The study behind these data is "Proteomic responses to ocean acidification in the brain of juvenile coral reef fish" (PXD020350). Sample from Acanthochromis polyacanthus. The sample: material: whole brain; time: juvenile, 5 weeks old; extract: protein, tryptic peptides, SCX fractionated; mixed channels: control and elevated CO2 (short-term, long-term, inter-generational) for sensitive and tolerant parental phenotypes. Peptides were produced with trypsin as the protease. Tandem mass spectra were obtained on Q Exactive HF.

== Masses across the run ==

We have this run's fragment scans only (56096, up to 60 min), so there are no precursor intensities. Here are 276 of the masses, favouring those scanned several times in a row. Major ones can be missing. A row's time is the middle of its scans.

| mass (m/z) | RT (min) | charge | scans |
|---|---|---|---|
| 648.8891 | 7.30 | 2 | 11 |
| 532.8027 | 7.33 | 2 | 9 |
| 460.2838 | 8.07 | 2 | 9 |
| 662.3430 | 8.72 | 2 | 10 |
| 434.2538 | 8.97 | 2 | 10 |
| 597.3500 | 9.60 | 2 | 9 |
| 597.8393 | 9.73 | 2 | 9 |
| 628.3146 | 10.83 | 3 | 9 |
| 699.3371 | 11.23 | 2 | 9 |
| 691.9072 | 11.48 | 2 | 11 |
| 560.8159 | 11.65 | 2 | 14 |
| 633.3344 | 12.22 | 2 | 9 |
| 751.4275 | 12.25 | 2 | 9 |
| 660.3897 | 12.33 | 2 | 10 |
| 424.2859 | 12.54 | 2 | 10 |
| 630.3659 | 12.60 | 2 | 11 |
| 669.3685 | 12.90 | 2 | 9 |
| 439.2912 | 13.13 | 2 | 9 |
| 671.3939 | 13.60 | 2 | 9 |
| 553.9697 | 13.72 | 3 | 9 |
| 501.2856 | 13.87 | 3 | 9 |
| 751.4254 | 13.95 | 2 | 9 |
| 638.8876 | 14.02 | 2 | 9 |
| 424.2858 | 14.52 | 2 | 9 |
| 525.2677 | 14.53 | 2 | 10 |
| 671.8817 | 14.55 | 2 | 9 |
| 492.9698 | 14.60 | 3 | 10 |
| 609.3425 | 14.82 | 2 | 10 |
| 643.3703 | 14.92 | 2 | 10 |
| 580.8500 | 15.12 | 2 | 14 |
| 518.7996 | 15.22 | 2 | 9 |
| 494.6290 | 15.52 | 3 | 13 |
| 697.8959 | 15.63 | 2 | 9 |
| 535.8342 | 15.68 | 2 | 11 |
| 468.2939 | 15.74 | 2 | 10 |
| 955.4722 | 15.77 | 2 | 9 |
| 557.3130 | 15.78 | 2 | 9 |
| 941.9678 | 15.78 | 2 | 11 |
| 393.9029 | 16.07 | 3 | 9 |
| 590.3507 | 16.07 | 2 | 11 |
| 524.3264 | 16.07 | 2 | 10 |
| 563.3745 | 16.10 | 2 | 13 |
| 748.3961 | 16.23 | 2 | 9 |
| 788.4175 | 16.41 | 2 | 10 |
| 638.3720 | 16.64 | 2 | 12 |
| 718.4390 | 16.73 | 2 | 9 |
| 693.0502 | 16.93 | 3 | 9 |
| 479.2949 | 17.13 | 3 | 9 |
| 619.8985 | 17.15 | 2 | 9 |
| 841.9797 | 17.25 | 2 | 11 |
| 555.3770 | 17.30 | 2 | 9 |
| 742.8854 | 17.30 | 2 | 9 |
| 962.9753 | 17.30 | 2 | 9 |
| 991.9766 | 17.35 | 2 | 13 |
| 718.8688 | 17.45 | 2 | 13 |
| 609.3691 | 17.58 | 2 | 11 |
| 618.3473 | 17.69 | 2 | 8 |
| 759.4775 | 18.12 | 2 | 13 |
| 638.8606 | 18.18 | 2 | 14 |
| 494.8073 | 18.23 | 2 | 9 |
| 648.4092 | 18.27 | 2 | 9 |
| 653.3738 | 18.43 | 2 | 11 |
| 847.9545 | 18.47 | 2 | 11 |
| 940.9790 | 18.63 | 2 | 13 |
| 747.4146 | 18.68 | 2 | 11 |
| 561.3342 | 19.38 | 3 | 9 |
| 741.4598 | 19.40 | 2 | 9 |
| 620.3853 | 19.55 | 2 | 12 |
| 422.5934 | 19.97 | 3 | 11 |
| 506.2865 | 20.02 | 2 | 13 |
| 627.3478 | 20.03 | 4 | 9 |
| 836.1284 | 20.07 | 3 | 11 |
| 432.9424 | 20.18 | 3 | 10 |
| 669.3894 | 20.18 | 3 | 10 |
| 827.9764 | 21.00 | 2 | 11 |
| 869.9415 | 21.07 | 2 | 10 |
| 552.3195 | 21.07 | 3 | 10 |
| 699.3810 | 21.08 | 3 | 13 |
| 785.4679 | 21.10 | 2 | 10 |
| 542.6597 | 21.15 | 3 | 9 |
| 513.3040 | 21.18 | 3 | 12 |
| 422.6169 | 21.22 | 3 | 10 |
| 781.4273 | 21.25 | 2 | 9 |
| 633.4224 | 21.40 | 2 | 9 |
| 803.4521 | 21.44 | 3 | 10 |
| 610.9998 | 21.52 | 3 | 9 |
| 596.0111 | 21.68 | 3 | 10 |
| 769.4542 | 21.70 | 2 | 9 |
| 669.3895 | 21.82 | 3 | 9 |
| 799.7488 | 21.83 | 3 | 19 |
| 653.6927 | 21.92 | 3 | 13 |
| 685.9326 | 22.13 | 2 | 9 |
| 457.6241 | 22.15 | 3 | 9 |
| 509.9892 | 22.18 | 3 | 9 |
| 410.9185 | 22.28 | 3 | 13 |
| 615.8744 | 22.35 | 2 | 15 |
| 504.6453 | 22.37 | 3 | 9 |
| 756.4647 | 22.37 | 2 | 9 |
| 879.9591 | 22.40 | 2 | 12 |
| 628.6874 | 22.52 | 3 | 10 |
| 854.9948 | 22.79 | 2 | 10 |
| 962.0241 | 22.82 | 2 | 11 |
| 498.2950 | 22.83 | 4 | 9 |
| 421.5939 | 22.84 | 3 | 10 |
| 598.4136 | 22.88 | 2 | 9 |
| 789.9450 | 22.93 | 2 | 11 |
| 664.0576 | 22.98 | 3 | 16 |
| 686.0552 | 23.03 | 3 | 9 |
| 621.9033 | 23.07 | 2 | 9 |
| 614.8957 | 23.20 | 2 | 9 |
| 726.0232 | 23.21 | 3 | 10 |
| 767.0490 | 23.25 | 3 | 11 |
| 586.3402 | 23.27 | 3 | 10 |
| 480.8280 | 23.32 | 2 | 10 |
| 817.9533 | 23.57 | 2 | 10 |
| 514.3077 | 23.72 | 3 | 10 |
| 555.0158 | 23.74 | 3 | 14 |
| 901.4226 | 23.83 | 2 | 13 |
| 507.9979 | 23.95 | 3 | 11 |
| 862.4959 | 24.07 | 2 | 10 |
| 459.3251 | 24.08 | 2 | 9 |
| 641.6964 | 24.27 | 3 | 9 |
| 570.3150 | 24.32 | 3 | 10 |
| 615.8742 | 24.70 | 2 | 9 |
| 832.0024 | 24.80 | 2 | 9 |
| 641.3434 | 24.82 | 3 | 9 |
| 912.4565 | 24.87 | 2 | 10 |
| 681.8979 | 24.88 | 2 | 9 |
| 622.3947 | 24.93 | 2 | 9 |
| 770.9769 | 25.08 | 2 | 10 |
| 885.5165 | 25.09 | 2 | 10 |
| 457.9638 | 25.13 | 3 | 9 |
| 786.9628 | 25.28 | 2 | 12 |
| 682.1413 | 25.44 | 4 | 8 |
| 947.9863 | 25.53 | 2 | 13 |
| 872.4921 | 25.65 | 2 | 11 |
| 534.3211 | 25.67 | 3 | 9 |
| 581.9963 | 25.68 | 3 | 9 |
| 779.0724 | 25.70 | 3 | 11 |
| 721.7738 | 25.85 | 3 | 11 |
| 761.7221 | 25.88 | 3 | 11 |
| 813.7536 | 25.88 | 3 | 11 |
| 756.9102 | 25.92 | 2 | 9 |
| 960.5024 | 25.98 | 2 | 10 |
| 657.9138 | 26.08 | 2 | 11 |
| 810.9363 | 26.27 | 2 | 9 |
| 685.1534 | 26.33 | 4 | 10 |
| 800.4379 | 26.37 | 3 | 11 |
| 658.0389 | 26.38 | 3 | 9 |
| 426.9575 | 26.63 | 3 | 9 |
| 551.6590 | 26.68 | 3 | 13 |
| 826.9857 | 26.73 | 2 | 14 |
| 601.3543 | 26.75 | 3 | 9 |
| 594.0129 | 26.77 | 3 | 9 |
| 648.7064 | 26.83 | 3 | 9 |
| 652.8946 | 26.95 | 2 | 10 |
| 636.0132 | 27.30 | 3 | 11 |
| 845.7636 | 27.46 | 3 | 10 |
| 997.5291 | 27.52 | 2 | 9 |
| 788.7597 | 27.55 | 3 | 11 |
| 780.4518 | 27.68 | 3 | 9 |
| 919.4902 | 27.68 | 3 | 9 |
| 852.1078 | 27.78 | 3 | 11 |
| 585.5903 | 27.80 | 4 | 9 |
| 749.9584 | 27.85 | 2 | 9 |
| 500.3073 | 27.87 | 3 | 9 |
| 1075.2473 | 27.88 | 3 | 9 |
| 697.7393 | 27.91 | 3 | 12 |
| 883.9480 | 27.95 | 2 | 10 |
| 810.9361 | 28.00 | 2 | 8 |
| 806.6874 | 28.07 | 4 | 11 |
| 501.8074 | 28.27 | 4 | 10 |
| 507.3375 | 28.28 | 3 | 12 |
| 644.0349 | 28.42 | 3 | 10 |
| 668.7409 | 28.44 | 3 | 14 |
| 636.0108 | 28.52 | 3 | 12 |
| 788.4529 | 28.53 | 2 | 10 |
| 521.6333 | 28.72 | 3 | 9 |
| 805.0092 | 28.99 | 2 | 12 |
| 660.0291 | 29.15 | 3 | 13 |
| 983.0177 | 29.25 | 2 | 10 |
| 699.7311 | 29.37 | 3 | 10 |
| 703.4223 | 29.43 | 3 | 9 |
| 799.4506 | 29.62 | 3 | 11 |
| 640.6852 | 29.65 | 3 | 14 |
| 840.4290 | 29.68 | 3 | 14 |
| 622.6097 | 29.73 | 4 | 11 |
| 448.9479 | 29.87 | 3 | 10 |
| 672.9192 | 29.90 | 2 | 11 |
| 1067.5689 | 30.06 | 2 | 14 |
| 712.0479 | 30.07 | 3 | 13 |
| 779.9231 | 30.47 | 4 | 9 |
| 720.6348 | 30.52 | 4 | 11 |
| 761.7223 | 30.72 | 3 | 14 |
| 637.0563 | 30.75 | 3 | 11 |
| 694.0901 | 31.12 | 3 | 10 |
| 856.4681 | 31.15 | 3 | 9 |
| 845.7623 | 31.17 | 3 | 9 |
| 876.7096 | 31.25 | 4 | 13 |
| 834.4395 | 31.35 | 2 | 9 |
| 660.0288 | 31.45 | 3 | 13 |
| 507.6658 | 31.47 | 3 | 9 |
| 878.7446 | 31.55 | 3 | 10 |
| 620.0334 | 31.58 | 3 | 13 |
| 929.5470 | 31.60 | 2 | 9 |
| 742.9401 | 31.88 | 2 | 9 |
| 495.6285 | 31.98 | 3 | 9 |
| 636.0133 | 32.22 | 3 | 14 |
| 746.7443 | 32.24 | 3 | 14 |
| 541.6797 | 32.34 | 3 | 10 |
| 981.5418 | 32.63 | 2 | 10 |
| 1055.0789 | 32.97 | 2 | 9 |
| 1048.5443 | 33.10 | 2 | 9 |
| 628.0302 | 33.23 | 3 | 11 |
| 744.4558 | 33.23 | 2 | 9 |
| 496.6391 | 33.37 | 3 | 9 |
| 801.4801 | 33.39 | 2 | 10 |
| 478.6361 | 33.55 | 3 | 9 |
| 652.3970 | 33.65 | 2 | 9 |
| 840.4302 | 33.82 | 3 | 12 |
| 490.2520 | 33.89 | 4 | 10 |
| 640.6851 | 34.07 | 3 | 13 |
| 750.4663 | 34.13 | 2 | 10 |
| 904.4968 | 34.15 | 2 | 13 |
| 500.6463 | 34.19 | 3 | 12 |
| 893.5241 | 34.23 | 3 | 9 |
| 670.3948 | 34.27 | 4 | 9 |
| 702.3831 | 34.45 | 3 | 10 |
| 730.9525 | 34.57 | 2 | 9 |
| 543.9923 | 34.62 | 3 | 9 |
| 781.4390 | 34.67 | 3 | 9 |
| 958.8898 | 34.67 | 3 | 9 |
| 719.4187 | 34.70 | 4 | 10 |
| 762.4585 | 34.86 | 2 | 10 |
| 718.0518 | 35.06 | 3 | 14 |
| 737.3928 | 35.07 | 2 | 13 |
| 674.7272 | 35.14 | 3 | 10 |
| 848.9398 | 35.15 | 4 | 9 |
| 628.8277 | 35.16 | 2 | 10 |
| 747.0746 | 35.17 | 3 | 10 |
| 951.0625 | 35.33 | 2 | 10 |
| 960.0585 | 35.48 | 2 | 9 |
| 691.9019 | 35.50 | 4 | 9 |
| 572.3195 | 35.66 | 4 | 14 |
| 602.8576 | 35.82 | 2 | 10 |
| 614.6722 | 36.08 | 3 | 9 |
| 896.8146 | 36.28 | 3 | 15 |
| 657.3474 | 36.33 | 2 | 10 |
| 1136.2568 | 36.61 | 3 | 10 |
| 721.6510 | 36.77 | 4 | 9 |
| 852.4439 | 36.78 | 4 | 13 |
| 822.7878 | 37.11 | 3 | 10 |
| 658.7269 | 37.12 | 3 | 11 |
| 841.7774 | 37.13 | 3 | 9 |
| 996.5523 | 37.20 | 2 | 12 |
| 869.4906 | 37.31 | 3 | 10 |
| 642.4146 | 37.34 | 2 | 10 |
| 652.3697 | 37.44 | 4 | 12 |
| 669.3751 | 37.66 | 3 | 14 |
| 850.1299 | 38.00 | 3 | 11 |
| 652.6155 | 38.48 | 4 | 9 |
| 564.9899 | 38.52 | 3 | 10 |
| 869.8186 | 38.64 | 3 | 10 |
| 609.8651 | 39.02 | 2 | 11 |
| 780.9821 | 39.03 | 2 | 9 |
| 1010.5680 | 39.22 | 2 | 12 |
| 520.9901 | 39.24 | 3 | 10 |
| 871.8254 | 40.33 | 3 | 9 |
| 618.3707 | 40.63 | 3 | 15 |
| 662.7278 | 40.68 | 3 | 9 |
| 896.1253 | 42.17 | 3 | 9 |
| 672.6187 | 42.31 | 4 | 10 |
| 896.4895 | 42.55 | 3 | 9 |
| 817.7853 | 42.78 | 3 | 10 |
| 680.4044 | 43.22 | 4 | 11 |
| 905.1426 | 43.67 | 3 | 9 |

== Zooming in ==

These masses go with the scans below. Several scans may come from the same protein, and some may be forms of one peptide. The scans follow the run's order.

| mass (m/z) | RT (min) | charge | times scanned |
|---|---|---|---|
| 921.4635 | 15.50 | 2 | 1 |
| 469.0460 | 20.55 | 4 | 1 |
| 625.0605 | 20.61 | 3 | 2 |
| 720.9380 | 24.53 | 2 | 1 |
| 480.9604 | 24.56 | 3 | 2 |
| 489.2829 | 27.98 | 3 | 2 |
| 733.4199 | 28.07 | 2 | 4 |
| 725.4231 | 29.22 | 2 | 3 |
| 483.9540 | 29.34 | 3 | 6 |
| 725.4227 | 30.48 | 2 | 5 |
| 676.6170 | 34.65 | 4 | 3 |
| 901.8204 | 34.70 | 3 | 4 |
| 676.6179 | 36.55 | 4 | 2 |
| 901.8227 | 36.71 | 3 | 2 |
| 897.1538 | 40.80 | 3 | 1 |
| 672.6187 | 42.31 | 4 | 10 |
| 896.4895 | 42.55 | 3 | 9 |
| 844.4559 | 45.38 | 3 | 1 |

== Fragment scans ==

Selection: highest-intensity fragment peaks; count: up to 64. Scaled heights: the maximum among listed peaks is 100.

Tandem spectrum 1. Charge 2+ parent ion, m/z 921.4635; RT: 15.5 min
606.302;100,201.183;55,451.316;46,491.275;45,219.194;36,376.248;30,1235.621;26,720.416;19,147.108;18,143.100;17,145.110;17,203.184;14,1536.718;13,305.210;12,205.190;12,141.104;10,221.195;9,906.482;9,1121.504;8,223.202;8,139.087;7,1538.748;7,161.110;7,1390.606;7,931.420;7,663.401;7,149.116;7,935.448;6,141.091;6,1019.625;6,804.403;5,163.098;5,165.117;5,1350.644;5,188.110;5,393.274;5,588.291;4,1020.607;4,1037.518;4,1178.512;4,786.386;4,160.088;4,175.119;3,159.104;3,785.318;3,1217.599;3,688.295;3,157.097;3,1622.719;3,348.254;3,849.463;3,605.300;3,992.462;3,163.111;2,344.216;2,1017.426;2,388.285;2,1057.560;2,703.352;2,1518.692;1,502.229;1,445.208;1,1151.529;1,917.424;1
Fragment matches: 305.210 [intact tag], 348.254 [a1+], 376.248 [b1+], 451.316 [y1+], 491.275 [b2+], 588.291 [b3-H2O+], 606.302 [b3+], 663.401 [y3+], 703.352 [b4+], 720.416 [y4+], 786.386 [b5-H2O+], 804.403 [b5+], 849.463 [y5+], 906.482 [y6+], 917.424 [b6-H2O+], 935.448 [b6+], 992.462 [b7+], 1037.518 [y7+], 1121.504 [b8+], 1217.599 [y9-H2O+], 1235.621 [y9+], 1350.644 [y10+], 1390.606 [b11+]
Proposed sequence: [iTRAQ8plex]-ADDPTMGEGPDK[iTRAQ8plex] at M+1
Match confidence: 90%

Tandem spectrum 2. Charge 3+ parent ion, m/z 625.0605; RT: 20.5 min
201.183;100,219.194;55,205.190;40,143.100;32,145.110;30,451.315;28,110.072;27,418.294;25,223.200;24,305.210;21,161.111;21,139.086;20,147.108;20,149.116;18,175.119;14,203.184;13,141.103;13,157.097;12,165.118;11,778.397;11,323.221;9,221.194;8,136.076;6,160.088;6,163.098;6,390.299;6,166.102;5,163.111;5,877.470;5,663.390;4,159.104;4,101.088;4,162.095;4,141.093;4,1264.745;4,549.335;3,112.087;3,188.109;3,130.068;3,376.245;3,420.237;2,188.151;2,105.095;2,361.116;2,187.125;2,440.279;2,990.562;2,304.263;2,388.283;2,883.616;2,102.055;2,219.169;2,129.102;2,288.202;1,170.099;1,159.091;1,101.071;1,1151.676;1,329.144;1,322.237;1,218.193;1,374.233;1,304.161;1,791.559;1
Fragment matches: 305.210 [intact tag], 390.299 [a1+], 418.294 [b1+], 451.315 [y1+], 549.335 [b2+], 778.397 [b4+], 877.470 [b5+], 883.616 [y2+], 990.562 [b6+]
Proposed sequence: [iTRAQ8plex]-IMNDVIK[iTRAQ8plex]K[iTRAQ8plex]
Match confidence: 90%

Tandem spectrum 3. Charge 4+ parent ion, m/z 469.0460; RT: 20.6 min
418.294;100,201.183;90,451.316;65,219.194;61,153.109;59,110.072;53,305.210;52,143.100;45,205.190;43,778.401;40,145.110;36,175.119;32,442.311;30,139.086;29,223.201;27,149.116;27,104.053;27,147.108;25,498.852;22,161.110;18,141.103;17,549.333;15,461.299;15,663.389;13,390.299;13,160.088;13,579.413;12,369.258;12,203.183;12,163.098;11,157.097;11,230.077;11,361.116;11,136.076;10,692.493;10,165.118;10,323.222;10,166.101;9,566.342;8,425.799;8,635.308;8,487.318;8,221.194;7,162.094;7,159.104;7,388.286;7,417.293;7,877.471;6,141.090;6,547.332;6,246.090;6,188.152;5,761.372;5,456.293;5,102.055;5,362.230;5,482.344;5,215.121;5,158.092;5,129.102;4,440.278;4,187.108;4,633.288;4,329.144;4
Same neutral mass as scan 2, at another charge and at about the same time. The peaks in common include scan 2's b1+, b2+, b4+, b5+ and y1+.
Fragment matches: 104.053 [M immonium], 305.210 [intact tag], 329.144 [int. NDV], 361.116 [int. MND], 390.299 [a1+], 418.294 [b1+], 442.311 [y2++], 451.316 [y1+], 498.852 [y3++], 549.333 [b2+], 761.372 [b4-NH3+], 778.401 [b4+], 877.471 [b5+]
Proposed sequence: [iTRAQ8plex]-IMNDVIK[iTRAQ8plex]K[iTRAQ8plex]
Match confidence: 99%

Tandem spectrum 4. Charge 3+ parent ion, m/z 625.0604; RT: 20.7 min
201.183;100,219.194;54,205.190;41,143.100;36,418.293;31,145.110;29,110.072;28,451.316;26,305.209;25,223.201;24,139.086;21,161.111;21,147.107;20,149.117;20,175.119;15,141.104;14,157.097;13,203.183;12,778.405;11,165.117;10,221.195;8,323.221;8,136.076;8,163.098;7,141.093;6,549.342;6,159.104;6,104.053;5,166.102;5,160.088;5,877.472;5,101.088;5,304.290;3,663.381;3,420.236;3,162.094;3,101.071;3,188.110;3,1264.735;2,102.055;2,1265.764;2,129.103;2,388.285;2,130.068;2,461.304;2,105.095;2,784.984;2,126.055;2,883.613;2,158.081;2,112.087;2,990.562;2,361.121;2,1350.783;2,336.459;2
Same precursor as scan 2 and at about the same time. The peaks in common include scan 2's b1+, b2+, b4+, b5+, b6+, y1+ and y2+.
Fragment matches: 104.053 [M immonium], 305.209 [intact tag], 418.293 [b1+], 451.316 [y1+], 549.342 [b2+], 663.381 [b3+], 778.405 [b4+], 877.472 [b5+], 883.613 [y2+], 990.562 [b6+]
Proposed sequence: [iTRAQ8plex]-IMNDVIK[iTRAQ8plex]K[iTRAQ8plex]
Match confidence: 90%

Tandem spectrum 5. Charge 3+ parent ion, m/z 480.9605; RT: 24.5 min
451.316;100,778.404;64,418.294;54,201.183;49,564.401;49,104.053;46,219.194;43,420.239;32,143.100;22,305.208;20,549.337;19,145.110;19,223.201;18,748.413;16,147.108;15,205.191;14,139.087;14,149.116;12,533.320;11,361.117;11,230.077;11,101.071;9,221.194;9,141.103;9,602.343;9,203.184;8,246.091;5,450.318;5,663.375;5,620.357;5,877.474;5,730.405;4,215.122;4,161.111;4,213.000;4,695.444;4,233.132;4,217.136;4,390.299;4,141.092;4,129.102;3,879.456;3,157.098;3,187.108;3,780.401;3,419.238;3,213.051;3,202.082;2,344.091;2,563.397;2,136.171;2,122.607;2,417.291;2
Against scan 3, the neutral mass is about 432.30 Da lighter. The peaks in common include scan 3's b1+, b2+, b4+, b5+ and y1+.
Fragment matches: 104.053 [M immonium], 202.082 [int. ND-CO], 230.077 [int. ND], 246.091 [int. MN], 361.117 [int. MND], 390.299 [a1+], 418.294 [b1+], 451.316 [y1+], 549.337 [b2+], 564.401 [y2+], 663.375 [b3+], 778.404 [b4+], 877.474 [b5+]
Proposed sequence: [iTRAQ8plex]-IMNDVIK[iTRAQ8plex]
Match confidence: 99%
Probable second peptide in the scan: [iTRAQ8plex]-DLSQMLK[iTRAQ8plex], 3+, precursor 481.62. Ions: 533.320 [b2+], 620.357 [b3+], 695.444 [y3+], 748.413 [b4+], 879.456 [b5+]

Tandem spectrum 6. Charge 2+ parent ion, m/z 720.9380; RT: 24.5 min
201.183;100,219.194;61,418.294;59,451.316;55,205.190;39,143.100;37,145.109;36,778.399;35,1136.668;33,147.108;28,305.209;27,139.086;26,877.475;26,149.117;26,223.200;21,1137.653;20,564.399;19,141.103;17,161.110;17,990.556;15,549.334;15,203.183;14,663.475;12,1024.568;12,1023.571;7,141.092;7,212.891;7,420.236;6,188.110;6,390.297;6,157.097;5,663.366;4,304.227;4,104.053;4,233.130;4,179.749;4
Same neutral mass as scan 5, at another charge and at about the same time. Recurring here: scan 5's b1+, b2+, b4+, b5+, y1+ and y2+.
Fragment matches: 104.053 [M immonium], 305.209 [intact tag], 390.297 [a1+], 418.294 [b1+], 451.316 [y1+], 549.334 [b2+], 564.399 [y2+], 778.399 [b4+], 877.475 [b5+], 990.556 [b6+], 1023.571 [y6+]
Proposed sequence: [iTRAQ8plex]-IMNDVIK[iTRAQ8plex]
Match confidence: 99%

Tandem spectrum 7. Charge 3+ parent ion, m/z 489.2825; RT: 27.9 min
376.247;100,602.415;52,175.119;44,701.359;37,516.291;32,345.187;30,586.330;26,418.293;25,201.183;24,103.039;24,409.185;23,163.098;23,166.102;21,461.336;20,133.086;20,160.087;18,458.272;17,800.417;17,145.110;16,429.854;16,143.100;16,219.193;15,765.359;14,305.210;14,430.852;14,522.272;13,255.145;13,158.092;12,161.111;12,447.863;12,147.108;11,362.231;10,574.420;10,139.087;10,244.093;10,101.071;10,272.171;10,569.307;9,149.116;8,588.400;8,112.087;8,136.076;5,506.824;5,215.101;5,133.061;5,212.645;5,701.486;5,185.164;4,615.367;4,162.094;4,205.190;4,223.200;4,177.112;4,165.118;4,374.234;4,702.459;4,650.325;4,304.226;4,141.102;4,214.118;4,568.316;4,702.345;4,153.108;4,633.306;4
Fragment matches: 101.071 [Q immonium], 112.087 [R-NH3 immonium], 158.092 [y1-NH3+], 175.119 [y1+], 305.210 [intact tag], 345.187 [y3-CH4SO+], 376.247 [b1+], 409.185 [y3+], 458.272 [y4-CH4SO+], 461.336 [a2+], 522.272 [y4+], 574.420 [a3+], 586.330 [y5-CH4SO+], 602.415 [b3+], 633.306 [y5-NH3+], 650.325 [y5+], 701.359 [y6-CH4SO+], 701.486 [b4+], 765.359 [y6+]
Proposed sequence: [iTRAQ8plex]-ALIVDQLSM[Oxidation]R
Match confidence: 99%

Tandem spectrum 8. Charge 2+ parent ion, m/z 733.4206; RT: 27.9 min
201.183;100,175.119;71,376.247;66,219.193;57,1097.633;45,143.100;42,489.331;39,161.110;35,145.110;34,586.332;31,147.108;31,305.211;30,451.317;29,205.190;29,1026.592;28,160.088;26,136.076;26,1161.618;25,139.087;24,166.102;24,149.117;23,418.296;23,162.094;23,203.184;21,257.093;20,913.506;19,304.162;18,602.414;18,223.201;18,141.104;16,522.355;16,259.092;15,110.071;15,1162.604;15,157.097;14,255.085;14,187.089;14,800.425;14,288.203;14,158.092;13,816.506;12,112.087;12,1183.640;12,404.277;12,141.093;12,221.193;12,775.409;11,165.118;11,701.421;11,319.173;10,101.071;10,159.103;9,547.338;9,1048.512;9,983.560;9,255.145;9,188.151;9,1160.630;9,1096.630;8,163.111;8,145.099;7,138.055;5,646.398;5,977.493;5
The same neutral mass as scan 7, at another charge and at about the same time. Recurring here: that scan's b1+, b3+ and y1+.
Fragment matches: 101.071 [Q immonium], 112.087 [R-NH3 immonium], 158.092 [y1-NH3+], 175.119 [y1+], 305.211 [intact tag], 376.247 [b1+], 489.331 [b2+], 602.414 [b3+], 701.421 [prec-CH4SO++], 800.425 [y7-CH4SO+], 816.506 [b5+], 913.506 [y8-CH4SO+], 977.493 [y8+], 1026.592 [y9-CH4SO+]
Proposed sequence: [iTRAQ8plex]-ALIVDQLSM[Oxidation]R
Match confidence: 99%

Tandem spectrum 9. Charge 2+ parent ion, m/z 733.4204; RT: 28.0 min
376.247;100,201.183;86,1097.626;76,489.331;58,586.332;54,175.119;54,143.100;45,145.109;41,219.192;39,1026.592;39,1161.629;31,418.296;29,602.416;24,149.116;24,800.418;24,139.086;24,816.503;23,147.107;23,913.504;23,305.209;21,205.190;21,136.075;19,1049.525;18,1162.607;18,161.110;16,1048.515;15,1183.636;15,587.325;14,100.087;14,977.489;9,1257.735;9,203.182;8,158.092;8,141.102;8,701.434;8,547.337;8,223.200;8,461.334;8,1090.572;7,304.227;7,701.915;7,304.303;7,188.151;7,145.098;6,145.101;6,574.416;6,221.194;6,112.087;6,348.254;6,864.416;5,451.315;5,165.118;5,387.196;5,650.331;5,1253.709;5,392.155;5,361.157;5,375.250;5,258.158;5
The same precursor as scan 8 and at about the same time. The peaks in common include that scan's b1+, b2+, b3+, b5+, y1+ and y8+.
Fragment matches: 112.087 [R-NH3 immonium], 158.092 [y1-NH3+], 175.119 [y1+], 305.209 [intact tag], 348.254 [a1+], 376.247 [b1+], 392.155 [y3-NH3+], 461.334 [a2+], 489.331 [b2+], 574.416 [a3+], 602.416 [b3+], 650.331 [y5+], 800.418 [y7-CH4SO+], 816.503 [b5+], 864.416 [y7+], 913.504 [y8-CH4SO+], 977.489 [y8+], 1026.592 [y9-CH4SO+], 1090.572 [y9+]
Proposed sequence: [iTRAQ8plex]-ALIVDQLSM[Oxidation]R
Match confidence: 99%

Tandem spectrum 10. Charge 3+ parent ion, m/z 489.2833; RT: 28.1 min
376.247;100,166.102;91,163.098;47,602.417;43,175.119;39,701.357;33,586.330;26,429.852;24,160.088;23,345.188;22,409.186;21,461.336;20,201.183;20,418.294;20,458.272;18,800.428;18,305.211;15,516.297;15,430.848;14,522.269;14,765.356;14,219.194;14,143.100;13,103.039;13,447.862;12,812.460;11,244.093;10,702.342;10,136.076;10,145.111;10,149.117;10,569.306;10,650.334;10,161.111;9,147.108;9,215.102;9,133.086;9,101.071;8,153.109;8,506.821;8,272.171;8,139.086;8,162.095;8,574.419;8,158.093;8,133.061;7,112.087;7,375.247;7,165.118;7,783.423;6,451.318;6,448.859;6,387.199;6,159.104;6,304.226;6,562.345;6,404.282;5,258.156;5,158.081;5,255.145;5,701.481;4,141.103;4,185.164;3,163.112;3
The same neutral mass as scan 8, in a different charge state and at about the same time. Recurring here: that scan's b1+, b3+ and y1+.
Fragment matches: 101.071 [Q immonium], 112.087 [R-NH3 immonium], 158.093 [y1-NH3+], 175.119 [y1+], 258.156 [y2-CH4SO+], 305.211 [intact tag], 345.188 [y3-CH4SO+], 376.247 [b1+], 409.186 [y3+], 458.272 [y4-CH4SO+], 461.336 [a2+], 522.269 [y4+], 574.419 [a3+], 586.330 [y5-CH4SO+], 602.417 [b3+], 650.334 [y5+], 701.357 [y6-CH4SO+], 701.481 [b4+], 765.356 [y6+], 800.428 [y7-CH4SO+]
Proposed sequence: [iTRAQ8plex]-ALIVDQLSM[Oxidation]R
Match confidence: 99%

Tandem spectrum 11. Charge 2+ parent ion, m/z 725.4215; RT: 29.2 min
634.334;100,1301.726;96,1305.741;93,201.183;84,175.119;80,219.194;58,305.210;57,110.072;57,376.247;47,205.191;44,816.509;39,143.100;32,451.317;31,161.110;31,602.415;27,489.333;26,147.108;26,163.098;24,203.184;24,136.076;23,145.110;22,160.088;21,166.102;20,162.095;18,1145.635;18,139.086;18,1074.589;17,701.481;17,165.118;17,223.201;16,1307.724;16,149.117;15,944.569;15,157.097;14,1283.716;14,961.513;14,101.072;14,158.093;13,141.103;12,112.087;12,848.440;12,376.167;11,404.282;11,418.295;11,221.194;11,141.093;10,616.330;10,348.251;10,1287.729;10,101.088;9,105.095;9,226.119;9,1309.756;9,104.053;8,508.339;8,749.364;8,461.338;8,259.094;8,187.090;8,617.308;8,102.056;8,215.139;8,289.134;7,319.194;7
Against scan 7, this peptide measures about 16.00 Da lighter. Recurring here: that scan's b1+, b3+, b4+ and y1+. Shifted by that mass: that scan's y5+ to 634.334, y6+ to 749.364.
Fragment matches: 101.072 [Q immonium], 104.053 [M immonium], 112.087 [R-NH3 immonium], 158.093 [y1-NH3+], 175.119 [y1+], 289.134 [y2-NH3+], 305.210 [intact tag], 348.251 [a1+], 376.167 [y3-NH3+], 376.247 [b1+], 461.338 [a2+], 489.333 [b2+], 602.415 [b3+], 616.330 [y5-H2O+], 617.308 [y5-NH3+], 634.334 [y5+], 701.481 [b4+], 749.364 [y6+], 816.509 [b5+], 848.440 [y7+], 944.569 [b6+], 961.513 [y8+], 1074.589 [y9+]
Proposed sequence: [iTRAQ8plex]-ALIVDQLSMR
Match confidence: 99%

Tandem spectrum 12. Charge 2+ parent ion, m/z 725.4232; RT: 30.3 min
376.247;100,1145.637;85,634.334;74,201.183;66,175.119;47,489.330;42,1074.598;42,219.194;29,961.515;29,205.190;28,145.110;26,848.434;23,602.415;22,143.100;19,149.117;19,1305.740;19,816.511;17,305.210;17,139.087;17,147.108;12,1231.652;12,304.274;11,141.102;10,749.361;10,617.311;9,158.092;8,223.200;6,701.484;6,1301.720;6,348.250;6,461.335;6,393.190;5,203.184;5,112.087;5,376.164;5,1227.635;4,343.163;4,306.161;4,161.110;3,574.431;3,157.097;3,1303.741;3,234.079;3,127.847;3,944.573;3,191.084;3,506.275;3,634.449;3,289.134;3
Same precursor as scan 11. Shared peaks include that scan's b5+, b6+, y1+, y5+, y6+, y7+, y8+ and y9+.
Fragment matches: 112.087 [R-NH3 immonium], 158.092 [y1-NH3+], 175.119 [y1+], 289.134 [y2-NH3+], 305.210 [intact tag], 306.161 [y2+], 343.163 [int. VDQ], 348.250 [a1+], 376.164 [y3-NH3+], 376.247 [b1+], 393.190 [y3+], 461.335 [a2+], 489.330 [b2+], 506.275 [y4+], 602.415 [b3+], 617.311 [y5-NH3+], 634.334 [y5+], 701.484 [b4+], 749.361 [y6+], 816.511 [b5+], 848.434 [y7+], 944.573 [b6+], 961.515 [y8+], 1074.598 [y9+]
Proposed sequence: [iTRAQ8plex]-ALIVDQLSMR
Match confidence: 99%

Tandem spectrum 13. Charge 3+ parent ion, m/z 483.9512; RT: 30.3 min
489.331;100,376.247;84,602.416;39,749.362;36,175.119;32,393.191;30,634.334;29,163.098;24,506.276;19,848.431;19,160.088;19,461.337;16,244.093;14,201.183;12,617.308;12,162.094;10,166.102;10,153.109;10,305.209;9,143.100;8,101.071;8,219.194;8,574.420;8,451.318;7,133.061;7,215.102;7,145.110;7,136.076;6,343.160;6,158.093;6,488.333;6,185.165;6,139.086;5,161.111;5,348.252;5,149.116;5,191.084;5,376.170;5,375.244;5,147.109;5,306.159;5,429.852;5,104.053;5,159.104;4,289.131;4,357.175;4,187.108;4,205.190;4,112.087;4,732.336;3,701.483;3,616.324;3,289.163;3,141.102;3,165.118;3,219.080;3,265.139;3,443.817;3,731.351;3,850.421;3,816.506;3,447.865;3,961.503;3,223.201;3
The same neutral mass as scan 12, at another charge and at about the same time. The peaks in common include that scan's y1+, y2+, y3+, y4+, y5+, y6+, y7+ and y8+.
Fragment matches: 101.071 [Q immonium], 104.053 [M immonium], 112.087 [R-NH3 immonium], 158.093 [y1-NH3+], 175.119 [y1+], 187.108 [int. VD-CO], 191.084 [int. SM-CO], 215.102 [int. VD], 219.080 [int. SM], 244.093 [int. DQ], 289.131 [y2-NH3+], 306.159 [y2+], 343.160 [int. VDQ], 348.252 [a1+], 357.175 [int. DQL], 376.170 [y3-NH3+], 376.247 [b1+], 393.191 [y3+], 461.337 [a2+], 489.331 [b2+], 506.276 [y4+], 574.420 [a3+], 602.416 [b3+], 616.324 [y5-H2O+], 617.308 [y5-NH3+], 634.334 [y5+], 701.483 [b4+], 731.351 [y6-H2O+], 732.336 [y6-NH3+], 749.362 [y6+], 816.506 [b5+], 848.431 [y7+], 961.503 [y8+]
Proposed sequence: [iTRAQ8plex]-ALIVDQLSMR
Match confidence: 99%

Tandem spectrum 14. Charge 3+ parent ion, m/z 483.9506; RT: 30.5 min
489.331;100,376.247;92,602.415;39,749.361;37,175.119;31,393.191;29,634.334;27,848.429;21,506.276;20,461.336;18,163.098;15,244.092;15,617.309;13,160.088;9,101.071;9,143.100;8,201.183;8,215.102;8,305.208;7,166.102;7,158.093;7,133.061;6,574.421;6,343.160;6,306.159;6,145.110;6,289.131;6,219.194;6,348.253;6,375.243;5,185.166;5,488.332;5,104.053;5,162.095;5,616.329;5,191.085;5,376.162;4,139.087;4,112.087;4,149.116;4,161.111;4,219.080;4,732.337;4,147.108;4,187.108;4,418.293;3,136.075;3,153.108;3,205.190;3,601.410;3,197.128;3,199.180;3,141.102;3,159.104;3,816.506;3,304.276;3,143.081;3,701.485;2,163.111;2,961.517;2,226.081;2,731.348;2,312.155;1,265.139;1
Same neutral mass as scan 11, in a different charge state. Shared peaks include that scan's b3+, b4+, b5+, y1+, y5+, y6+, y7+ and y8+.
Fragment matches: 101.071 [Q immonium], 104.053 [M immonium], 112.087 [R-NH3 immonium], 158.093 [y1-NH3+], 175.119 [y1+], 187.108 [int. VD-CO], 191.085 [int. SM-CO], 215.102 [int. VD], 219.080 [int. SM], 244.092 [int. DQ], 289.131 [y2-NH3+], 306.159 [y2+], 343.160 [int. VDQ], 348.253 [a1+], 376.162 [y3-NH3+], 376.247 [b1+], 393.191 [y3+], 461.336 [a2+], 489.331 [b2+], 506.276 [y4+], 574.421 [a3+], 602.415 [b3+], 616.329 [y5-H2O+], 617.309 [y5-NH3+], 634.334 [y5+], 701.485 [b4+], 731.348 [y6-H2O+], 732.337 [y6-NH3+], 749.361 [y6+], 816.506 [b5+], 848.429 [y7+], 961.517 [y8+]
Proposed sequence: [iTRAQ8plex]-ALIVDQLSMR
Match confidence: 99%

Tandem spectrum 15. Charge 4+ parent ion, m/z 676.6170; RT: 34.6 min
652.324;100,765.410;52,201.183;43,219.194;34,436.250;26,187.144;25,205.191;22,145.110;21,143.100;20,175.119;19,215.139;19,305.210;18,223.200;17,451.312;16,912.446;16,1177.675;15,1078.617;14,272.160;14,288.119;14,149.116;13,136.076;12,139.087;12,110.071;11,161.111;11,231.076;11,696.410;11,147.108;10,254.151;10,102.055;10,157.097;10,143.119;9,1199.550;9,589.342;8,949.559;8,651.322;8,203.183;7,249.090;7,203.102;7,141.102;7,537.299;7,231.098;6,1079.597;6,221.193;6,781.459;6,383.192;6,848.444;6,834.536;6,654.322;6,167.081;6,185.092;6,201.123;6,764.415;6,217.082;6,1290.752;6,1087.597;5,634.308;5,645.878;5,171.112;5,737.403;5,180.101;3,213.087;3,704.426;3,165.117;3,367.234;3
Fragment matches: 102.055 [E immonium], 175.119 [y1+], 272.160 [int. GIT], 288.119 [int. TEG], 305.210 [intact tag], 436.250 [b1+], 537.299 [b2+], 589.342 [y7++], 634.308 [b3-H2O+], 645.878 [y8++], 652.324 [b3+], 696.410 [y9++], 704.426 [y3-NH3+], 765.410 [b4+], 781.459 [y11++], 834.536 [y4+], 848.444 [b5-CH4SO+], 912.446 [b5+], 949.559 [y5+], 1078.617 [y6+], 1177.675 [y7+], 1199.550 [b8+], 1290.752 [y8+]
Proposed sequence: [iTRAQ8plex]-MTDIM[Oxidation]TEGITIVEDINK[iTRAQ8plex]R
Match confidence: 99%

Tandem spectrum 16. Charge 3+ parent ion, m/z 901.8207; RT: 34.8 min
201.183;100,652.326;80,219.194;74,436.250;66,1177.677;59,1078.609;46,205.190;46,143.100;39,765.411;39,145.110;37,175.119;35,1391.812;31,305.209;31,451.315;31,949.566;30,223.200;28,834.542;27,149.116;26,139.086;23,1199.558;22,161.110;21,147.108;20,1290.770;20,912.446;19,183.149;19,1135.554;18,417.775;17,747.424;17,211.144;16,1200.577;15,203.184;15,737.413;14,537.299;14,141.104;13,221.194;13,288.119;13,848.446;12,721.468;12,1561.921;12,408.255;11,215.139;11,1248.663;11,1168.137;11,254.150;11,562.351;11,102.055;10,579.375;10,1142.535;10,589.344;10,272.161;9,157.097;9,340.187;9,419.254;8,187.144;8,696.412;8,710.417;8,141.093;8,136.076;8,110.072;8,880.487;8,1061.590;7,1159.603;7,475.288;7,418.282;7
The same neutral mass as scan 15, at another charge and at about the same time. The peaks in common include that scan's y1+, y4+, y5+, y6+, y7+, y7++, y8+ and y9++.
Fragment matches: 102.055 [E immonium], 175.119 [y1+], 187.144 [int. IT-CO], 215.139 [int. IT], 254.150 [int. GIT-H2O], 272.161 [int. GIT], 288.119 [int. TEG], 305.209 [intact tag], 408.255 [a1+], 417.775 [y4++], 436.250 [b1+], 475.288 [y5++], 537.299 [b2+], 589.344 [y7++], 652.326 [b3+], 696.412 [y9++], 721.468 [y3+], 737.413 [a4+], 765.411 [b4+], 834.542 [y4+], 848.446 [b5-CH4SO+], 880.487 [prec-CH4SO+++], 912.446 [b5+], 949.566 [y5+], 1061.590 [y6-NH3+], 1078.609 [y6+], 1135.554 [b8-CH4SO+], 1142.535 [b7+], 1177.677 [y7+], 1199.558 [b8+], 1290.770 [y8+], 1391.812 [y9+], 1561.921 [y11+]
Proposed sequence: [iTRAQ8plex]-MTDIM[Oxidation]TEGITIVEDINK[iTRAQ8plex]R
Match confidence: 99%

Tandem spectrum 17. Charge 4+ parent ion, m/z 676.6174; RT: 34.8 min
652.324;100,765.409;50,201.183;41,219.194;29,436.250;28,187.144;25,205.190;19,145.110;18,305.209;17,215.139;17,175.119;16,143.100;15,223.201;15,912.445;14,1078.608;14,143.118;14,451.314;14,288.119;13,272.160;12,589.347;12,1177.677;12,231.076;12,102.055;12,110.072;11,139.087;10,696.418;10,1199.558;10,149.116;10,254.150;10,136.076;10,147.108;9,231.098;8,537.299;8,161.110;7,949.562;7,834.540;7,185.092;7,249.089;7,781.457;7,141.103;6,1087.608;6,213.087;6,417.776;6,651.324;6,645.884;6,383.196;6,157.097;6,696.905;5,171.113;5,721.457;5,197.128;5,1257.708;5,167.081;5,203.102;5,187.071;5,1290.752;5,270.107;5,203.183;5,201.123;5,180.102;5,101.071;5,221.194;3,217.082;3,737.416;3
The same neutral mass as scan 16, in a different charge state and at about the same time. The peaks in common include that scan's y4+, y4++, y5+, y6+, y7+, y7++, y8+ and y9++.
Fragment matches: 102.055 [E immonium], 143.118 [int. GI-CO], 171.113 [int. GI], 175.119 [y1+], 187.071 [int. EG], 187.144 [int. IT-CO], 197.128 [int. IT-H2O], 203.102 [int. TE-CO], 213.087 [int. TE-H2O], 215.139 [int. IT], 217.082 [int. TD], 231.098 [int. TE], 249.089 [int. M[Oxidation]T], 254.150 [int. GIT-H2O], 270.107 [int. TEG-H2O], 272.160 [int. GIT], 288.119 [int. TEG], 305.209 [intact tag], 417.776 [y4++], 436.250 [b1+], 537.299 [b2+], 589.347 [y7++], 645.884 [y8++], 652.324 [b3+], 696.418 [y9++], 721.457 [y3+], 737.416 [a4+], 765.409 [b4+], 781.457 [y11++], 834.540 [y4+], 912.445 [b5+], 949.562 [y5+], 1078.608 [y6+], 1177.677 [y7+], 1199.558 [b8+], 1290.752 [y8+]
Proposed sequence: [iTRAQ8plex]-MTDIM[Oxidation]TEGITIVEDINK[iTRAQ8plex]R
Match confidence: 99%

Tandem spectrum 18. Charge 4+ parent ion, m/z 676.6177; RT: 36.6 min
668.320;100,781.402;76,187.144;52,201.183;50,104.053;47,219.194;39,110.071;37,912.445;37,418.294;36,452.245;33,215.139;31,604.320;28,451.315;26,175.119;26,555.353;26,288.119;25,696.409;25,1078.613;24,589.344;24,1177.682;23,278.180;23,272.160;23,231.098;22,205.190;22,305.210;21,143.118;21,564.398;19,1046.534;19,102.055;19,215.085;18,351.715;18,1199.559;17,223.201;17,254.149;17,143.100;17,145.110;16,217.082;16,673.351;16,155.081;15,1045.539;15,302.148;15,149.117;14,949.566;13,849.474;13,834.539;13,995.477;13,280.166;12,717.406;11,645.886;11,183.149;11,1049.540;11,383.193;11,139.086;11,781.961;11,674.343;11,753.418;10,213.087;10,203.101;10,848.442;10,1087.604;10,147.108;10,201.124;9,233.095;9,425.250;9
Same precursor as scan 17, but 2 min later. A modification may sit on another residue here, which would move the fragments between the two sites. The peaks in common include that scan's y1+, y4+, y5+, y6+, y7+, y7++, y8++ and y9++.
Fragment matches: 102.055 [E immonium], 104.053 [M immonium], 175.119 [y1+], 254.149 [int. GIT-H2O], 272.160 [int. GIT], 288.119 [int. TEG], 305.210 [intact tag], 452.245 [b1+], 589.344 [y7++], 604.320 [b3-CH4SO+], 645.886 [y8++], 668.320 [b3+], 696.409 [y9++], 717.406 [b4-CH4SO+], 781.402 [b4+], 834.539 [y4+], 848.442 [b5-CH4SO+], 912.445 [b5+], 949.566 [y5+], 995.477 [b6-H2O+], 1078.613 [y6+], 1177.682 [y7+], 1199.559 [b8+]
Proposed sequence: [iTRAQ8plex]-M[Oxidation]TDIMTEGITIVEDINK[iTRAQ8plex]R
Match confidence: 99%

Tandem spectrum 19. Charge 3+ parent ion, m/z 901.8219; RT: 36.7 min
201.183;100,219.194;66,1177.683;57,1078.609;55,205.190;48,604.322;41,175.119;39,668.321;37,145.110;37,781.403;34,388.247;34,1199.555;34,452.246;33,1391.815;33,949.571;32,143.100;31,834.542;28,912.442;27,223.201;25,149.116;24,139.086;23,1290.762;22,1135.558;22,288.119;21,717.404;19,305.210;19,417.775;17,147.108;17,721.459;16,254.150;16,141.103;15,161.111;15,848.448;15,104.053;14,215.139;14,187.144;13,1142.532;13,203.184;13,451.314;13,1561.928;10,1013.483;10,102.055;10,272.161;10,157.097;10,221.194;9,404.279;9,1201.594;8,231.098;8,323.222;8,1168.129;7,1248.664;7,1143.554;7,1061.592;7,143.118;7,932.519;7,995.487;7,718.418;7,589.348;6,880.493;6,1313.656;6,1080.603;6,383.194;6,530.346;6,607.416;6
The same neutral mass as scan 18, in a different charge state and at about the same time. Recurring here: scan 18's b5+, b8+, y1+, y4+, y5+, y6+, y7+ and y7++.
Fragment matches: 102.055 [E immonium], 104.053 [M immonium], 175.119 [y1+], 187.144 [int. IT-CO], 215.139 [int. IT], 231.098 [int. TE], 254.150 [int. GIT-H2O], 272.161 [int. GIT], 288.119 [int. TEG], 305.210 [intact tag], 417.775 [y4++], 452.246 [b1+], 589.348 [y7++], 604.322 [b3-CH4SO+], 607.416 [y2+], 668.321 [b3+], 717.404 [b4-CH4SO+], 721.459 [y3+], 781.403 [b4+], 834.542 [y4+], 848.448 [b5-CH4SO+], 912.442 [b5+], 949.571 [y5+], 995.487 [b6-H2O+], 1013.483 [b6+], 1061.592 [y6-NH3+], 1078.609 [y6+], 1135.558 [b8-CH4SO+], 1142.532 [b7+], 1177.683 [y7+], 1199.555 [b8+], 1290.762 [y8+], 1391.815 [y9+], 1561.928 [y11+]
Proposed sequence: [iTRAQ8plex]-M[Oxidation]TDIMTEGITIVEDINK[iTRAQ8plex]R
Match confidence: 99%

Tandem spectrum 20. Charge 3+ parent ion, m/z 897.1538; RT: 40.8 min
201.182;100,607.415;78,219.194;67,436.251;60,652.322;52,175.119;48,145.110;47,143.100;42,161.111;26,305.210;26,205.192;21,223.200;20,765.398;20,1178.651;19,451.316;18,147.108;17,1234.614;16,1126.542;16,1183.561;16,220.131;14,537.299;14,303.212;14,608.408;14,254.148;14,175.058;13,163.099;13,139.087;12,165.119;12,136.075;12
Fragment matches: 175.119 [y1+], 305.210 [intact tag], 436.251 [b1+], 537.299 [b2+], 607.415 [y2+], 652.322 [b3+], 765.398 [b4+], 1234.614 [b9-CH4SO+]
Proposed sequence: [iTRAQ8plex]-MTDIM[Oxidation]SEGITIVEDINK[iTRAQ8plex]R
Match confidence: 55%
Not ruled out: anything else [45%]

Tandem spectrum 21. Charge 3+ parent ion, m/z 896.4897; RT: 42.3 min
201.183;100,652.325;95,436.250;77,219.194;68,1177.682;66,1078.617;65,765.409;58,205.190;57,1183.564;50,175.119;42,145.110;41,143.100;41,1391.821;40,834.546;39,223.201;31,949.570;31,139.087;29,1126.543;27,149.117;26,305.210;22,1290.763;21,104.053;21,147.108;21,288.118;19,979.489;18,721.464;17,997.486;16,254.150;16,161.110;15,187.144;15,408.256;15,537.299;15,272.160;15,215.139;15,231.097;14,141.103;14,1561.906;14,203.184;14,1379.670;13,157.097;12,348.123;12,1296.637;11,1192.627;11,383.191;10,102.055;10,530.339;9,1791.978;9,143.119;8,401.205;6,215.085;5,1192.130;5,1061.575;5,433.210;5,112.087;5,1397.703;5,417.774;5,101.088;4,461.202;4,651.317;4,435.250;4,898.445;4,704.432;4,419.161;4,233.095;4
Relative to scan 15, this peptide measures about 15.99 Da lighter. Shared peaks include scan 15's b3+, b4+, y1+, y4+, y5+, y6+, y7+ and y8+. Shifted by that mass: scan 15's b8+ to 1183.564.
Fragment matches: 102.055 [E immonium], 104.053 [M immonium], 112.087 [R-NH3 immonium], 175.119 [y1+], 187.144 [int. IT-CO], 215.085 [int. MT-H2O], 215.139 [int. IT], 231.097 [int. TE], 233.095 [int. MT], 254.150 [int. GIT-H2O], 272.160 [int. GIT], 288.118 [int. TEG], 305.210 [intact tag], 401.205 [int. TEGI], 408.256 [a1+], 417.774 [y4++], 419.161 [int. MTEG], 436.250 [b1+], 461.202 [int. TDIM], 537.299 [b2+], 652.325 [b3+], 704.432 [y3-NH3+], 721.464 [y3+], 765.409 [b4+], 834.546 [y4+], 949.570 [y5+], 979.489 [b6-H2O+], 997.486 [b6+], 1061.575 [y6-NH3+], 1078.617 [y6+], 1126.543 [b7+], 1177.682 [y7+], 1183.564 [b8+], 1290.763 [y8+], 1296.637 [b9+], 1379.670 [b10-H2O+], 1391.821 [y9+], 1397.703 [b10+], 1561.906 [y11+], 1791.978 [y13+]
Proposed sequence: [iTRAQ8plex]-MTDIMTEGITIVEDINK[iTRAQ8plex]R
Match confidence: 99%

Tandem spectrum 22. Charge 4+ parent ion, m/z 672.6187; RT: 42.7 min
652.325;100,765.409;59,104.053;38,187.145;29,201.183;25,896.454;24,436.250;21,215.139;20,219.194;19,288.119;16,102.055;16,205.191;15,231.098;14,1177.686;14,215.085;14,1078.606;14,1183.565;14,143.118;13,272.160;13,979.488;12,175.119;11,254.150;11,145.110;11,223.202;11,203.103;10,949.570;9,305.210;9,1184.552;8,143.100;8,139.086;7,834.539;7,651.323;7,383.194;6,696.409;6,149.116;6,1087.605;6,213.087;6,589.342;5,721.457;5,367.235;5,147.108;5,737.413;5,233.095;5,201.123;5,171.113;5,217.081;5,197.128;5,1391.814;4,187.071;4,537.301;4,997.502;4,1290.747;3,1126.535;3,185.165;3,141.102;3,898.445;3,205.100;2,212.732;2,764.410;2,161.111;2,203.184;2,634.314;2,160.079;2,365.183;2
The same neutral mass as scan 21, at another charge and at about the same time. The peaks in common include that scan's y1+, y3+, y4+, y5+, y6+, y7+, y8+ and y9+.
Fragment matches: 102.055 [E immonium], 104.053 [M immonium], 143.118 [int. GI-CO], 171.113 [int. GI], 175.119 [y1+], 187.071 [int. EG], 187.145 [int. IT-CO], 197.128 [int. IT-H2O], 203.103 [int. TE-CO], 205.100 [int. MT-CO], 213.087 [int. TE-H2O], 215.085 [int. MT-H2O], 215.139 [int. IT], 217.081 [int. TD], 231.098 [int. TE], 233.095 [int. MT], 254.150 [int. GIT-H2O], 272.160 [int. GIT], 288.119 [int. TEG], 305.210 [intact tag], 436.250 [b1+], 537.301 [b2+], 589.342 [y7++], 634.314 [b3-H2O+], 652.325 [b3+], 696.409 [y9++], 721.457 [y3+], 737.413 [a4+], 765.409 [b4+], 834.539 [y4+], 896.454 [b5+], 949.570 [y5+], 979.488 [b6-H2O+], 997.502 [b6+], 1078.606 [y6+], 1126.535 [b7+], 1177.686 [y7+], 1183.565 [b8+], 1290.747 [y8+], 1391.814 [y9+]
Proposed sequence: [iTRAQ8plex]-MTDIMTEGITIVEDINK[iTRAQ8plex]R
Match confidence: 99%

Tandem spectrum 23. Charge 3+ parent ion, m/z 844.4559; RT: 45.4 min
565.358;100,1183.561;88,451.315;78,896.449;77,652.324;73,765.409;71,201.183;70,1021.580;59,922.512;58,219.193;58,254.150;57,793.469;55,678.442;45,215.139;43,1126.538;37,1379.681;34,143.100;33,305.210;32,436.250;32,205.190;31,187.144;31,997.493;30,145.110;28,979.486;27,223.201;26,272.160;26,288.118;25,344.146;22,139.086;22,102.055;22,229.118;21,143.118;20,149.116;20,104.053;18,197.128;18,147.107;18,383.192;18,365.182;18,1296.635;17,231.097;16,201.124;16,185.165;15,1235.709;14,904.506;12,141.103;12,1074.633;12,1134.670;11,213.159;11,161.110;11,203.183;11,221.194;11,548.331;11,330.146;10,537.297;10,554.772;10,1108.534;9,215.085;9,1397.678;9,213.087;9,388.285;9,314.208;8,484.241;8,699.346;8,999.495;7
Against scan 22, this peptide measures about 156.10 Da lighter. Shared peaks include that scan's b1+, b2+, b3+, b4+, b5+, b6+, b7+ and b8+. Moved by the same mass: scan 22's y3+ to 565.358 (y2+ here), y4+ to 678.442 (y3+ here), y5+ to 793.469 (y4+ here), y6+ to 922.512 (y5+ here), y7+ to 1021.580 (y6+ here).
Fragment matches: 102.055 [E immonium], 104.053 [M immonium], 185.165 [int. IV-CO], 187.144 [int. IT-CO], 197.128 [int. IT-H2O], 201.124 [int. DI-CO], 213.087 [int. TE-H2O], 213.159 [int. IV], 215.139 [int. IT], 229.118 [int. DI], 231.097 [int. TE], 254.150 [int. GIT-H2O], 272.160 [int. GIT], 288.118 [int. TEG], 305.210 [intact tag], 314.208 [int. TIV], 344.146 [int. VED], 436.250 [b1+], 451.315 [y1+], 537.297 [b2+], 548.331 [y2-NH3+], 565.358 [y2+], 652.324 [b3+], 678.442 [y3+], 765.409 [b4+], 793.469 [y4+], 896.449 [b5+], 904.506 [y5-H2O+], 922.512 [y5+], 979.486 [b6-H2O+], 997.493 [b6+], 1021.580 [y6+], 1108.534 [b7-H2O+], 1126.538 [b7+], 1134.670 [y7+], 1183.561 [b8+], 1235.709 [y8+], 1296.635 [b9+], 1379.681 [b10-H2O+], 1397.678 [b10+]
Proposed sequence: [iTRAQ8plex]-MTDIMTEGITIVEDINK[iTRAQ8plex]
Match confidence: 99%

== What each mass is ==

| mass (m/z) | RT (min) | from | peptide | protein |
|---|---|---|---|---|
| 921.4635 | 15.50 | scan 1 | [iTRAQ8plex]-ADDPTMGEGPDK[iTRAQ8plex] at M+1 | Syntaxin-binding protein 1 (A0A3Q1FD72) |
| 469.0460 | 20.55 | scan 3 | [iTRAQ8plex]-IMNDVIK[iTRAQ8plex]K[iTRAQ8plex] | Syntaxin-binding protein 1 (A0A3Q1FD72) |
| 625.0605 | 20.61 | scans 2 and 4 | [iTRAQ8plex]-IMNDVIK[iTRAQ8plex]K[iTRAQ8plex] | Syntaxin-binding protein 1 (A0A3Q1FD72) |
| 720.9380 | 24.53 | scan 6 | [iTRAQ8plex]-IMNDVIK[iTRAQ8plex] | Syntaxin-binding protein 1 (A0A3Q1FD72) |
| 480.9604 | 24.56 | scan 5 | [iTRAQ8plex]-IMNDVIK[iTRAQ8plex] | Syntaxin-binding protein 1 (A0A3Q1FD72) |
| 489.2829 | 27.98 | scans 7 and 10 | [iTRAQ8plex]-ALIVDQLSM[Oxidation]R | Syntaxin-binding protein 1 (A0A3Q1FD72) |
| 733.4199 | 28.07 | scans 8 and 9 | [iTRAQ8plex]-ALIVDQLSM[Oxidation]R | Syntaxin-binding protein 1 (A0A3Q1FD72) |
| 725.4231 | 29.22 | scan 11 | [iTRAQ8plex]-ALIVDQLSMR | Syntaxin-binding protein 1 (A0A3Q1FD72) |
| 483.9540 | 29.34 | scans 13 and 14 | [iTRAQ8plex]-ALIVDQLSMR | Syntaxin-binding protein 1 (A0A3Q1FD72) |
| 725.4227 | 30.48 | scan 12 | [iTRAQ8plex]-ALIVDQLSMR | Syntaxin-binding protein 1 (A0A3Q1FD72) |
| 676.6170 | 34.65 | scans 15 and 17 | [iTRAQ8plex]-MTDIM[Oxidation]TEGITIVEDINK[iTRAQ8plex]R | Syntaxin-binding protein 1 (A0A3Q1FD72) |
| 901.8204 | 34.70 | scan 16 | [iTRAQ8plex]-MTDIM[Oxidation]TEGITIVEDINK[iTRAQ8plex]R | Syntaxin-binding protein 1 (A0A3Q1FD72) |
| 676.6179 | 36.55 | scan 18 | [iTRAQ8plex]-M[Oxidation]TDIMTEGITIVEDINK[iTRAQ8plex]R | Syntaxin-binding protein 1 (A0A3Q1FD72) |
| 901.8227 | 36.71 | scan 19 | [iTRAQ8plex]-M[Oxidation]TDIMTEGITIVEDINK[iTRAQ8plex]R | Syntaxin-binding protein 1 (A0A3Q1FD72) |
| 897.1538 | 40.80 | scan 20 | [iTRAQ8plex]-MTDIM[Oxidation]SEGITIVEDINK[iTRAQ8plex]R (uncertain) | a variant or close relative of Syntaxin-binding protein 1 (A0A3Q1FD72), if the peptide is right |
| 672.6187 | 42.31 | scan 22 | [iTRAQ8plex]-MTDIMTEGITIVEDINK[iTRAQ8plex]R | Syntaxin-binding protein 1 (A0A3Q1FD72) |
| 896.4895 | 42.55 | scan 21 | [iTRAQ8plex]-MTDIMTEGITIVEDINK[iTRAQ8plex]R | Syntaxin-binding protein 1 (A0A3Q1FD72) |
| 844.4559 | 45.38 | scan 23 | [iTRAQ8plex]-MTDIMTEGITIVEDINK[iTRAQ8plex] | Syntaxin-binding protein 1 (A0A3Q1FD72) |

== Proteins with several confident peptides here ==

- Scans 1, 2, 3, 4, 5, 6, 7, 8, 9, 10, 11, 12, 13, 14, 15, 16, 17, 18, 19, 21, 22 and 23: 6 peptides of Syntaxin-binding protein 1 (A0A3Q1FD72). These scans cover residues 14-21, 30-39, 47-64 and 214-225 of its 603 residues. Scan 20 may belong here too.